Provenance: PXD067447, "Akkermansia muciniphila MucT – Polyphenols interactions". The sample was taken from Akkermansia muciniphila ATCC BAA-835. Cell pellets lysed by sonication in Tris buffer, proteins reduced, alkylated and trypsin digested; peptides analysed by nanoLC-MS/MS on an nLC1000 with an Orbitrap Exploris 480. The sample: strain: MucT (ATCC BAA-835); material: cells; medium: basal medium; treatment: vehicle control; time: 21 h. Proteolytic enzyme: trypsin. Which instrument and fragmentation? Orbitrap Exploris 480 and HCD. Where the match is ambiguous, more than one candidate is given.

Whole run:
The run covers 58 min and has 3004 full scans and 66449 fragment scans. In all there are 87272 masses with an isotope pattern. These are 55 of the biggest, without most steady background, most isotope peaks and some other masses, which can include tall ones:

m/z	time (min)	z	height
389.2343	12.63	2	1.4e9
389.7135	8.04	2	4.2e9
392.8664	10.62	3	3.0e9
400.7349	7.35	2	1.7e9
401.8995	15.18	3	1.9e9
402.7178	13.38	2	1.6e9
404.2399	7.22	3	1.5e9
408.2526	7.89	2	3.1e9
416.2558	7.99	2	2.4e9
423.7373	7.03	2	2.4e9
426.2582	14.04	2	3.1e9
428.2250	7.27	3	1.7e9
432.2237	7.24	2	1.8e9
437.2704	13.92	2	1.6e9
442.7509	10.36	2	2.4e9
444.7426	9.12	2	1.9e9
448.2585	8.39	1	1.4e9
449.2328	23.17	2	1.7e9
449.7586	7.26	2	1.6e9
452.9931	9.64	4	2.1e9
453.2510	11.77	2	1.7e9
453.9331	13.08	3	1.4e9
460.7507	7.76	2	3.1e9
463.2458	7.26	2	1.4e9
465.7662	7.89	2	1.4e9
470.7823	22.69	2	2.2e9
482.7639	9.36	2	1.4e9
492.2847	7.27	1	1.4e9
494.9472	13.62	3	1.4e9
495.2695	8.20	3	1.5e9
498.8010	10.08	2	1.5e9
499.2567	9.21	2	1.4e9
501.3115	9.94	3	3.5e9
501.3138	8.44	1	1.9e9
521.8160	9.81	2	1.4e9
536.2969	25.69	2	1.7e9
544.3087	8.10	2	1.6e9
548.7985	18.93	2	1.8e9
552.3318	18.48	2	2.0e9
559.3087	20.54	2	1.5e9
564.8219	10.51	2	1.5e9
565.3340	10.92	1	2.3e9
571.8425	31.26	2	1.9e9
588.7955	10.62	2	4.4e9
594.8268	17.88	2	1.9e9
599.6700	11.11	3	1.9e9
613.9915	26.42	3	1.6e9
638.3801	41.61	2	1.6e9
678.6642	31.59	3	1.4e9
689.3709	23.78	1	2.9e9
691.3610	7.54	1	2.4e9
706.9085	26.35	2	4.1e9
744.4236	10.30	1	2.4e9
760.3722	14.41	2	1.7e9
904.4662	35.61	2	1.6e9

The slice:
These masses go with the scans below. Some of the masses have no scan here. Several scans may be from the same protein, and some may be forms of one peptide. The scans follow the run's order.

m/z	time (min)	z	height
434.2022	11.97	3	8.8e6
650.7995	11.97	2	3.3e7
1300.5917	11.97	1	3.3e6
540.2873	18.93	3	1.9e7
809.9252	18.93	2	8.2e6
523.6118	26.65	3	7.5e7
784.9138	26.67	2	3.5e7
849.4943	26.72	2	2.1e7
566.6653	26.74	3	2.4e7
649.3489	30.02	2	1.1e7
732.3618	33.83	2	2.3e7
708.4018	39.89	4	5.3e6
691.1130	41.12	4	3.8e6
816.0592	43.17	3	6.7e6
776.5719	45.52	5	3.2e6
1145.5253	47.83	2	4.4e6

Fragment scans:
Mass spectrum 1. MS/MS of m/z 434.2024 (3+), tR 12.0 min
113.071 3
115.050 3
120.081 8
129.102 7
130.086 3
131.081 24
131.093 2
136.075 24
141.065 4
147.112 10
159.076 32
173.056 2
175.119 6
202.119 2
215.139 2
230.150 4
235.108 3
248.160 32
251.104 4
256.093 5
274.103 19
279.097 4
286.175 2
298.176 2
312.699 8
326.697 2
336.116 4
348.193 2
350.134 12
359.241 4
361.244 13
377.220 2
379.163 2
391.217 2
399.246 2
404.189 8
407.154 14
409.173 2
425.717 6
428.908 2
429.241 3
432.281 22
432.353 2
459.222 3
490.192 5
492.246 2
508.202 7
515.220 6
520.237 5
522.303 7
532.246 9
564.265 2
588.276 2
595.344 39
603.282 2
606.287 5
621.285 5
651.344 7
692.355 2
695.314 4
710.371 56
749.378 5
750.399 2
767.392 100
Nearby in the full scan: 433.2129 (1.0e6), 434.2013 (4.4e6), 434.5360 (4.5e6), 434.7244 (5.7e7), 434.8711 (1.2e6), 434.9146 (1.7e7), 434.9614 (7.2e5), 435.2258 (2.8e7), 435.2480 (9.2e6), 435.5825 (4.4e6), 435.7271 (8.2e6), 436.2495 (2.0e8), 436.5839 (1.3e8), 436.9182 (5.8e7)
Sequence: DKSGAFYQNDR - strong
Identified fragments: 175.119 -> y1; 404.189 -> y3; 532.246 -> y4; 695.314 -> y5; 459.222 -> b5; 606.287 -> b6; 515.220 -> y4-NH3; 520.237 -> y9-H2O++; 588.276 -> b6-H2O; 120.081 -> imm(F); 136.075 -> imm(Y)
Likely co-fragmented peptide: TGDYAITK [z=2] - 147.112 -> y1; 159.076 -> b2; 248.160 -> y2; 274.103 -> b3; 361.244 -> y3; 432.281 -> y4; 508.202 -> b5; 595.344 -> y5; 621.285 -> b6; 710.371 -> y6; 767.392 -> y7

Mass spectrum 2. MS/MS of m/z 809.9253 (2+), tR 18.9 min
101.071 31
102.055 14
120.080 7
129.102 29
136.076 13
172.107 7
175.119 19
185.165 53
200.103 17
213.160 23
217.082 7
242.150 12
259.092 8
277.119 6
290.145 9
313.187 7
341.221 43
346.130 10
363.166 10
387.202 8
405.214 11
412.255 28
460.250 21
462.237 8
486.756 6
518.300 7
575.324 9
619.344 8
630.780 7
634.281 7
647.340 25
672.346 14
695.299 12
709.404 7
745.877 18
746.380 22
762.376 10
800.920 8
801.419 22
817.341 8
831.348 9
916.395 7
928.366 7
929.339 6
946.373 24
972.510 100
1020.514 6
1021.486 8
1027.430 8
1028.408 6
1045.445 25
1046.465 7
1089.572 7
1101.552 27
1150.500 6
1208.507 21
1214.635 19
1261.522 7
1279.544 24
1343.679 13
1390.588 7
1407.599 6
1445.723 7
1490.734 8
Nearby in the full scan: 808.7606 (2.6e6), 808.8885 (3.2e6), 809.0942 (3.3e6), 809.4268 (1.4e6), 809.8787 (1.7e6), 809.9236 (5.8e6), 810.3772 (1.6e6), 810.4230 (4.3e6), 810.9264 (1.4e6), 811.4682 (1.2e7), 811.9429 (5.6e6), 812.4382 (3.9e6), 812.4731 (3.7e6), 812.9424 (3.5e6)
Sequence: KFELEPIKQSEDR - very strong
Identified fragments: 175.119 -> y1; 290.145 -> y2; 634.281 -> y5; 762.376 -> y6; 972.510 -> y8; 486.756 -> y8++; 1101.552 -> y9; 1214.635 -> y10; 1343.679 -> y11; 672.346 -> y11++; 1490.734 -> y12; 745.877 -> y12++; 405.214 -> b3; 518.300 -> b4; 647.340 -> b5; 387.202 -> b3-H2O; 619.344 -> a5; 800.920 -> parent-H2O++; 801.419 -> parent-NH3++; 101.071 -> imm(Q); 102.055 -> imm(E); 120.080 -> imm(F); 746.380 -> y12++ M+1

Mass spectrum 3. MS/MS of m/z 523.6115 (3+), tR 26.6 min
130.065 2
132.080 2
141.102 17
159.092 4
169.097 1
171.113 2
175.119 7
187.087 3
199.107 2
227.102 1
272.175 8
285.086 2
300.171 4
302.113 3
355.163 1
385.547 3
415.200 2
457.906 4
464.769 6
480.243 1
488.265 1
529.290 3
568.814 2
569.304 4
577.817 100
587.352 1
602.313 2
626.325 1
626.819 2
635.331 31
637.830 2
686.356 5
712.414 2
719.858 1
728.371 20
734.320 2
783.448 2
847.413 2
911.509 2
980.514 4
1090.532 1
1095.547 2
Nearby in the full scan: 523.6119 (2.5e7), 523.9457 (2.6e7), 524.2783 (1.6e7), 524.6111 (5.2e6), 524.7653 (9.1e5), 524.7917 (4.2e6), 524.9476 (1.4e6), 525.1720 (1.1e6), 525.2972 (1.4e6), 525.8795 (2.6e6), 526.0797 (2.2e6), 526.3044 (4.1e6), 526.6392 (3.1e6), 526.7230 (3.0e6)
Sequence: IWDPEQAAVIRDR - very strong
Identified fragments: 175.119 -> y1; 464.769 -> y8++; 529.290 -> y9++; 577.817 -> y10++; 385.547 -> y10+++; 635.331 -> y11++; 728.371 -> y12++; 300.171 -> b2; 415.200 -> b3; 712.414 -> y6-NH3; 783.448 -> y7-NH3; 911.509 -> y8-NH3; 568.814 -> y10-H2O++; 569.304 -> y10-NH3++; 626.325 -> y11-H2O++; 626.819 -> y11-NH3++; 719.858 -> y12-NH3++; 272.175 -> a2; 171.113 -> internal AV; 199.107 -> internal PE-CO; 227.102 -> internal PE; 302.113 -> internal WD; 355.163 -> internal PEQ; 159.092 -> imm(W)

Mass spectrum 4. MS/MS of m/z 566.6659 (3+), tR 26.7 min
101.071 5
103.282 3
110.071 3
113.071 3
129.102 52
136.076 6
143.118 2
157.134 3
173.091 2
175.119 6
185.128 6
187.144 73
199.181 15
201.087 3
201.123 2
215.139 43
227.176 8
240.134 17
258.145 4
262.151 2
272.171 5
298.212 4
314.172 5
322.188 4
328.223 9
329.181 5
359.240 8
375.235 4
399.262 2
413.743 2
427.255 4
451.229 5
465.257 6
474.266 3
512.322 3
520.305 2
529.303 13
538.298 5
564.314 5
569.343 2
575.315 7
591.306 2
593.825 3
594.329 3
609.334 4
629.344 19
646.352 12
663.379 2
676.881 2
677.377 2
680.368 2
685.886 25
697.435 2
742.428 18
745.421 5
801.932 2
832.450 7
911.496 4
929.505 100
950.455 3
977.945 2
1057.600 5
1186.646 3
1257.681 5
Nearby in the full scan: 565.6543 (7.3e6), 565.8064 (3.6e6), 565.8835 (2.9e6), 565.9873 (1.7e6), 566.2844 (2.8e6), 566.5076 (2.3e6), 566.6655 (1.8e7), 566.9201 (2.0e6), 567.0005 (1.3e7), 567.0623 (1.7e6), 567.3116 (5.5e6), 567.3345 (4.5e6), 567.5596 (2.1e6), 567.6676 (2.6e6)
Sequence: TLIIAEKPSVATDLAR - very strong
Identified fragments: 175.119 -> y1; 359.240 -> y3; 474.266 -> y4; 575.315 -> y5; 646.352 -> y6; 745.421 -> y7; 832.450 -> y8; 929.505 -> y9; 465.257 -> y9++; 1057.600 -> y10; 529.303 -> y10++; 1186.646 -> y11; 593.825 -> y11++; 1257.681 -> y12; 629.344 -> y12++; 685.886 -> y13++; 742.428 -> y14++; 215.139 -> b2; 328.223 -> b3; 911.496 -> y9-H2O; 676.881 -> y13-H2O++; 677.377 -> y13-NH3++; 187.144 -> a2; 157.134 -> internal IA-CO; 173.091 -> internal AT; 185.128 -> internal IA; 199.181 -> internal LI-CO; 201.087 -> internal AE; 227.176 -> internal LI; 240.134 -> internal EK-H2O; 258.145 -> internal EK; 298.212 -> internal IIA; 314.172 -> internal IAE; 329.181 -> internal AEK; 427.255 -> internal IIAE; 594.329 -> y11++ M+1

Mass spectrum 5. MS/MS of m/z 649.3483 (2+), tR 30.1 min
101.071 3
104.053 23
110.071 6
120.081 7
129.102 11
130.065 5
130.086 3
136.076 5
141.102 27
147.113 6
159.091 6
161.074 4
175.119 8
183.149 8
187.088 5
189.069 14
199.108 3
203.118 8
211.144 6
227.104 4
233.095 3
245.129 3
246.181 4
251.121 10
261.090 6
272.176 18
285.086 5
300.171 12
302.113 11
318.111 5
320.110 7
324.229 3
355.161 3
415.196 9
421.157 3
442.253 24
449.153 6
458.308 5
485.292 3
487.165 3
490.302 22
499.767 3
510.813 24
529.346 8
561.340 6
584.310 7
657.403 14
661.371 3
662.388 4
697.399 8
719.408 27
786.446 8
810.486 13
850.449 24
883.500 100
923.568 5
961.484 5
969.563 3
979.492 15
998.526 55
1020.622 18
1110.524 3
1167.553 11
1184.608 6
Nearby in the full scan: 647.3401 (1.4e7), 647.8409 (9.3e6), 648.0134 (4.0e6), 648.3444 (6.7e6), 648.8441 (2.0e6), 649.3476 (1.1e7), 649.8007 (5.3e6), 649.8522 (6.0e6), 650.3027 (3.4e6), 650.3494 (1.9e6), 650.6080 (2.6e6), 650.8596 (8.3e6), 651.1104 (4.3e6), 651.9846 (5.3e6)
Relative to scan 3, the neutral mass is about 271.13 Da lighter. Shared peaks include scan 3's b2, b3 and y1. Shifted by that mass, divided by the ion's charge: scan 3's y10++ to 442.253 (y8++ here), y11++ to 499.767 (y9++ here).
Sequence: IWDPEQAAVIR - very strong
Identified fragments: 175.119 -> y1; 458.308 -> y4; 529.346 -> y5; 657.403 -> y6; 786.446 -> y7; 883.500 -> y8; 442.253 -> y8++; 998.526 -> y9; 499.767 -> y9++; 1184.608 -> y10; 300.171 -> b2; 415.196 -> b3; 272.176 -> a2; 355.161 -> internal PEQ; 101.071 -> imm(Q); 159.091 -> imm(W)
Likely co-fragmented peptide: MGMEMGTAPFVK [z=2] - 147.113 -> y1; 189.069 -> b2; 246.181 -> y2; 320.110 -> b3; 449.153 -> b4; 490.302 -> y4; 561.340 -> y5; 662.388 -> y6; 719.408 -> y7; 850.449 -> y8; 979.492 -> y9; 1167.553 -> y11

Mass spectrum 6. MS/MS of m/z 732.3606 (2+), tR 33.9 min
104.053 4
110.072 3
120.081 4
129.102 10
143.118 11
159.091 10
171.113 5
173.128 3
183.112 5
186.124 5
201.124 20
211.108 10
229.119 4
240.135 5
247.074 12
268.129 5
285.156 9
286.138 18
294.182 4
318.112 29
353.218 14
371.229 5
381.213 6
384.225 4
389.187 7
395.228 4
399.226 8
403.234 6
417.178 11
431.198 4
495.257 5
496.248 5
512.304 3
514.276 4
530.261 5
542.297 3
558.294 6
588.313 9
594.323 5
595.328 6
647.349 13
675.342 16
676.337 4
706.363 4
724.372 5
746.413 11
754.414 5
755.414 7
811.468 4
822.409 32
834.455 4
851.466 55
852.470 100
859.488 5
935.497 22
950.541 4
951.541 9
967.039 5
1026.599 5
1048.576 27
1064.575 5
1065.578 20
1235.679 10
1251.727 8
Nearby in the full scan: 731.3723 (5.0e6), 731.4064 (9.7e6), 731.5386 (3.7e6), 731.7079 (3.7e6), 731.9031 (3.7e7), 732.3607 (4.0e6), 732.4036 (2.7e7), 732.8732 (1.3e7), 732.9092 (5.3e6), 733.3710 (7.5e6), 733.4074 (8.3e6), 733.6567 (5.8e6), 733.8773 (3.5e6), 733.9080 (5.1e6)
Sequence: SESDWLVGLNSTR - strong
Identified fragments: 647.349 -> y6; 746.413 -> y7; 859.488 -> y8; 159.091 -> imm(W)
Likely co-fragmented peptide: MDAVLLFSGQGAQK [z=2] - 247.074 -> b2; 318.112 -> b3; 417.178 -> b4; 530.261 -> b5; 588.313 -> y6; 675.342 -> y7; 822.409 -> y8; 935.497 -> y9; 1048.576 -> y10

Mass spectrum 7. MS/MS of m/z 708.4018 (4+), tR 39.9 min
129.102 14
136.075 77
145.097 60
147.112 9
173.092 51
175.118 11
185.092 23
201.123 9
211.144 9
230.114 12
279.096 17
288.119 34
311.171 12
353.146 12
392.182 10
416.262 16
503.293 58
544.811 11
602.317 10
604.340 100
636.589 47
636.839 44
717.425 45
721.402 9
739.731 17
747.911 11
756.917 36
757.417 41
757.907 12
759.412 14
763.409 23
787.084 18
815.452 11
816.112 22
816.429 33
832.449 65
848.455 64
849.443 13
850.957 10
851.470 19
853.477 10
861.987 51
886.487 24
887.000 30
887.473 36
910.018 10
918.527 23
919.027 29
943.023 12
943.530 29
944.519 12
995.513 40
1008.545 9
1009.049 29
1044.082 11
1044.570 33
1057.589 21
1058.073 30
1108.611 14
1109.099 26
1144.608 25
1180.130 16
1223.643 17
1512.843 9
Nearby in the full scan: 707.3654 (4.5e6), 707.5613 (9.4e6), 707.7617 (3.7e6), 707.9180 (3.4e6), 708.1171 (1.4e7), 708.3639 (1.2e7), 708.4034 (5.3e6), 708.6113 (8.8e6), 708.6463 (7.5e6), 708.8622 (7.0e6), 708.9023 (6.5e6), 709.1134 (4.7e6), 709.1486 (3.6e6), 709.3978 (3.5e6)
Sequence: AGTVTEEKKPVTTVAPLLYDLTSLQR - strong
Identified fragments: 175.118 -> y1; 416.262 -> y3; 503.293 -> y4; 604.340 -> y5; 717.425 -> y6; 832.449 -> y7; 995.513 -> y8; 1108.611 -> y9; 230.114 -> b3; 944.519 -> b9; 721.402 -> b14++; 1512.843 -> b15; 756.917 -> b15++; 861.987 -> b17++; 918.527 -> b18++; 1057.589 -> b20++; 886.487 -> y16-H2O++; 887.000 -> y16-NH3++; 311.171 -> b4-H2O; 1223.643 -> b12-H2O; 747.911 -> b15-H2O++; 853.477 -> b17-NH3++; 910.018 -> b18-NH3++; 201.123 -> internal TV; 211.144 -> internal PL; 279.096 -> internal YD; 392.182 -> internal LYD; 602.317 -> internal PLLYD; 136.075 -> imm(Y); 757.417 -> b15++ M+1; 919.027 -> b18++ M+1

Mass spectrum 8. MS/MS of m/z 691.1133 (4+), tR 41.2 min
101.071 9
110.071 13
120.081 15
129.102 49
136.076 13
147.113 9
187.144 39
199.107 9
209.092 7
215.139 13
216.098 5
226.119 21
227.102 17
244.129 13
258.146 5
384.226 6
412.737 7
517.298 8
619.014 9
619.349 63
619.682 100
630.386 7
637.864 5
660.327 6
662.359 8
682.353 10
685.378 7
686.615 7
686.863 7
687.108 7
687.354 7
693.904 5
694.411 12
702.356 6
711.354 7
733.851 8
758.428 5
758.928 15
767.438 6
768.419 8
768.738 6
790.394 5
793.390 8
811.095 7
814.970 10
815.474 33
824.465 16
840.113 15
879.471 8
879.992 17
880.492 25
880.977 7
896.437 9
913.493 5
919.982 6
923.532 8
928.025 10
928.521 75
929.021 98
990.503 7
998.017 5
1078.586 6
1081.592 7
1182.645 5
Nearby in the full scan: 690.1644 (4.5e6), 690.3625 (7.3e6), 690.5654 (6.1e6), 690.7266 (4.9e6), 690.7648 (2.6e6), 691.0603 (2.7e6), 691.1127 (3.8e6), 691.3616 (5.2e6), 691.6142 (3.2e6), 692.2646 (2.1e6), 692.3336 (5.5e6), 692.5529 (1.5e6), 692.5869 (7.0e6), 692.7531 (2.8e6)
Sequence: DKSGAFYQNDRAIITSAVGHLLEQK - very strong
Identified fragments: 147.113 -> y1; 517.298 -> y4; 630.386 -> y5; 767.438 -> y6; 384.226 -> y6++; 824.465 -> y7; 412.737 -> y7++; 923.532 -> y8; 1081.592 -> y10; 1182.645 -> y11; 1078.586 -> y19++; 768.419 -> y20+++; 811.095 -> y22+++; 840.113 -> y23+++; 662.359 -> y24++++; 244.129 -> b2; 733.851 -> b13++; 790.394 -> b14++; 998.017 -> b19++; 711.354 -> b20+++; 129.102 -> y1-H2O; 258.146 -> y2-NH3; 226.119 -> b2-H2O; 227.102 -> b2-NH3; 686.615 -> parent-H2O++++; 686.863 -> parent-NH3++++; 216.098 -> internal SGA; 101.071 -> imm(Q); 110.071 -> imm(H); 120.081 -> imm(F); 136.076 -> imm(Y); 687.108 -> parent-NH3++++ M+1; 687.354 -> parent-NH3++++ M+2

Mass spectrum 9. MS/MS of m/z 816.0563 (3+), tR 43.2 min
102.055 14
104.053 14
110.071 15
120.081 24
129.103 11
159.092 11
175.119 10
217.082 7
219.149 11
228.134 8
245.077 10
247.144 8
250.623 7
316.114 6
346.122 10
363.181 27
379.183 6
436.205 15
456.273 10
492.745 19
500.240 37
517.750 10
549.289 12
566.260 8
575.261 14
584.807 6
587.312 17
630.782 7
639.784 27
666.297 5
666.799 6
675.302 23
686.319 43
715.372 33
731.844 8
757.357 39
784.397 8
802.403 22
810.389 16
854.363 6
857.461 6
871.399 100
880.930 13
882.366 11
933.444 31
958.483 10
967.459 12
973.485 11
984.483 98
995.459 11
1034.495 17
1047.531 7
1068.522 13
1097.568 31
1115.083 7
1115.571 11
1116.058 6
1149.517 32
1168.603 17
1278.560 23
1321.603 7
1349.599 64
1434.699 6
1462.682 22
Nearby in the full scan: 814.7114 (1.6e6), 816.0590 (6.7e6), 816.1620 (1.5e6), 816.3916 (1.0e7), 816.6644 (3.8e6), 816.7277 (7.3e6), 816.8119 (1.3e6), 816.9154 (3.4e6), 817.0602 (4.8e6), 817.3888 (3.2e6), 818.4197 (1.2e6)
Sequence: RLWMQSMTDEAILNAWHGMR - very strong
Identified fragments: 175.119 -> y1; 363.181 -> y3; 500.240 -> y4; 250.623 -> y4++; 686.319 -> y5; 757.357 -> y6; 379.183 -> y6++; 871.399 -> y7; 436.205 -> y7++; 984.483 -> y8; 492.745 -> y8++; 1097.568 -> y9; 549.289 -> y9++; 1168.603 -> y10; 584.807 -> y10++; 456.273 -> b3; 587.312 -> b4; 715.372 -> b5; 802.403 -> b6; 933.444 -> b7; 1034.495 -> b8; 517.750 -> b8++; 1149.517 -> b9; 575.261 -> b9++; 1278.560 -> b10; 639.784 -> b10++; 1349.599 -> b11; 675.302 -> b11++; 1462.682 -> b12; 731.844 -> b12++; 880.930 -> b15++; 967.459 -> y8-NH3; 784.397 -> b6-H2O; 566.260 -> b9-H2O++; 630.782 -> b10-H2O++; 666.297 -> b11-H2O++; 1321.603 -> a11; 810.389 -> parent-NH3+++; 217.082 -> internal TD; 228.134 -> internal LN; 245.077 -> internal DE; 316.114 -> internal DEA; 346.122 -> internal TDE; 102.055 -> imm(E); 104.053 -> imm(M); 110.071 -> imm(H); 159.092 -> imm(W); 666.799 -> b11-H2O++ M+1

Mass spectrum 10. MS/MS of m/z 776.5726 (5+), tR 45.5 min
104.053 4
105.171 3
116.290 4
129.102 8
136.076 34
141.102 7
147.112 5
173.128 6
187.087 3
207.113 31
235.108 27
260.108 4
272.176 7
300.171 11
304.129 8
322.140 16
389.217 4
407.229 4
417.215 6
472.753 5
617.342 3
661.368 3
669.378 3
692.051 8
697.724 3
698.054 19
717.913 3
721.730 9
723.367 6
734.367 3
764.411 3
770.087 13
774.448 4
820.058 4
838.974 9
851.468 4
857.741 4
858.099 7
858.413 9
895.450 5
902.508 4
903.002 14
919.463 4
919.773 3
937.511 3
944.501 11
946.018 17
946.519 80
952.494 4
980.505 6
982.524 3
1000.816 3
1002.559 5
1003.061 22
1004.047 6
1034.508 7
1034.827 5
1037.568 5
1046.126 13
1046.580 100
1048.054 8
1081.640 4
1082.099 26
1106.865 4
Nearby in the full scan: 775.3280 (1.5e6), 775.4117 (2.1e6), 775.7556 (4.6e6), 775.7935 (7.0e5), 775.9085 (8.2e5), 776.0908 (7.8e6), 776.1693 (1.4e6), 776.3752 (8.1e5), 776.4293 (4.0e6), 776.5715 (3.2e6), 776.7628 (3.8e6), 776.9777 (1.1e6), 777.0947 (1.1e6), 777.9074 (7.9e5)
Sequence: LWMQSMTDEAILNAWHGMRSEADMKPLTNAAVCR picked at isotope +2 - weak
Identified fragments: 734.367 -> y7; 944.501 -> y9; 472.753 -> y9++; 820.058 -> y22+++; 857.741 -> y23+++; 895.450 -> y24+++; 1106.865 -> y30+++; 300.171 -> b2; 272.176 -> a2; 104.053 -> imm(M)

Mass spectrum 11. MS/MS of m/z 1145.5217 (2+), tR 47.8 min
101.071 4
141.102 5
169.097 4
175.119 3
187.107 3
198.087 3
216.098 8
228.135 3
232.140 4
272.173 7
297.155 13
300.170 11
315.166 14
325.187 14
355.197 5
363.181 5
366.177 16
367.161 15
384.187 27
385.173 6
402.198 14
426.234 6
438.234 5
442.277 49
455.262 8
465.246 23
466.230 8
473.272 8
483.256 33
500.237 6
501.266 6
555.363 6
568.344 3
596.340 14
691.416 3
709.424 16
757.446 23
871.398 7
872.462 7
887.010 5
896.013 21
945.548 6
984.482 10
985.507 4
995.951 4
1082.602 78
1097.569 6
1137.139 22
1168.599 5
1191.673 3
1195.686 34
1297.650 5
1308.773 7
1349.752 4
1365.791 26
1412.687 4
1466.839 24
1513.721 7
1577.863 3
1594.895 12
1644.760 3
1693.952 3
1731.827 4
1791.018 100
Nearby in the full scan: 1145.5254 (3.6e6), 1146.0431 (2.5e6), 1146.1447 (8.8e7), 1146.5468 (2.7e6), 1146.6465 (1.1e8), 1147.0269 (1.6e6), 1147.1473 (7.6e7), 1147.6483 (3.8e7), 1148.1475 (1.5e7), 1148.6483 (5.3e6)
Compared with scan 9, this peptide measures about 156.12 Da lighter. The peaks in common include that scan's y1, y3, y4, y7, y8, y9 and y10.
Sequence: LWMQSMTDEAILNAWHGMR - strong
Identified fragments: 175.119 -> y1; 363.181 -> y3; 500.237 -> y4; 871.398 -> y7; 984.482 -> y8; 1097.569 -> y9; 1168.599 -> y10; 1297.650 -> y11; 1513.721 -> y13; 1644.760 -> y14; 995.951 -> y17++; 300.170 -> b2; 272.173 -> a2; 101.071 -> imm(Q)
Likely co-fragmented peptide: QSVSVPVQTGILPIDAMIPIGR [z=2] - 216.098 -> b2; 232.140 -> y2; 315.166 -> b3; 402.198 -> b4; 442.277 -> y4; 501.266 -> b5; 555.363 -> y5; 872.462 -> y8; 1082.602 -> y10; 1195.686 -> y11; 1308.773 -> y12; 1365.791 -> y13; 1466.839 -> y14; 1594.895 -> y15; 1791.018 -> y17

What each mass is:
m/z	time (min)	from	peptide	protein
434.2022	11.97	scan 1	DKSGAFYQNDR	DNA topoisomerase (B2UQJ6)
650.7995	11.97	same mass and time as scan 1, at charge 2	DKSGAFYQNDR	DNA topoisomerase (B2UQJ6)
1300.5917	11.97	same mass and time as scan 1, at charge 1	DKSGAFYQNDR	DNA topoisomerase (B2UQJ6)
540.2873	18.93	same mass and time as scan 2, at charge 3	KFELEPIKQSEDR	DNA topoisomerase (B2UQJ6)
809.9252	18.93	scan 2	KFELEPIKQSEDR	DNA topoisomerase (B2UQJ6)
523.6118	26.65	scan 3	IWDPEQAAVIRDR	DNA topoisomerase (B2UQJ6)
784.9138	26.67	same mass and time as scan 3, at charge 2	IWDPEQAAVIRDR	DNA topoisomerase (B2UQJ6)
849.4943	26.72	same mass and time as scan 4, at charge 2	TLIIAEKPSVATDLAR	DNA topoisomerase (B2UQJ6)
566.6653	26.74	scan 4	TLIIAEKPSVATDLAR	DNA topoisomerase (B2UQJ6)
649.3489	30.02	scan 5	IWDPEQAAVIR	DNA topoisomerase (B2UQJ6)
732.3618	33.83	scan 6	SESDWLVGLNSTR	DNA topoisomerase (B2UQJ6)
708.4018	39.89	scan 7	AGTVTEEKKPVTTVAPLLYDLTSLQR	DNA topoisomerase (B2UQJ6)
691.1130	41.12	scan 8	DKSGAFYQNDRAIITSAVGHLLEQK	DNA topoisomerase (B2UQJ6)
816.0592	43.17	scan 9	RLWMQSMTDEAILNAWHGMR	DNA topoisomerase (B2UQJ6)
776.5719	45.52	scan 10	LWMQSMTDEAILNAWHGMRSEADMKPLTNAAVCR picked at isotope +2 (uncertain)	DNA topoisomerase (B2UQJ6), if the peptide is right
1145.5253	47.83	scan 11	LWMQSMTDEAILNAWHGMR	DNA topoisomerase (B2UQJ6)

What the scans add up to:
- Scans 1, 2, 3, 4, 5, 6, 7, 8, 9 and 11: 10 peptides of DNA topoisomerase (Amuc_0898, B2UQJ6). These scans cover residues 4-19, 31-55, 78-90, 135-154, 170-182, 260-272 and 277-302 of its 869 residues. Scan 10 may belong here too.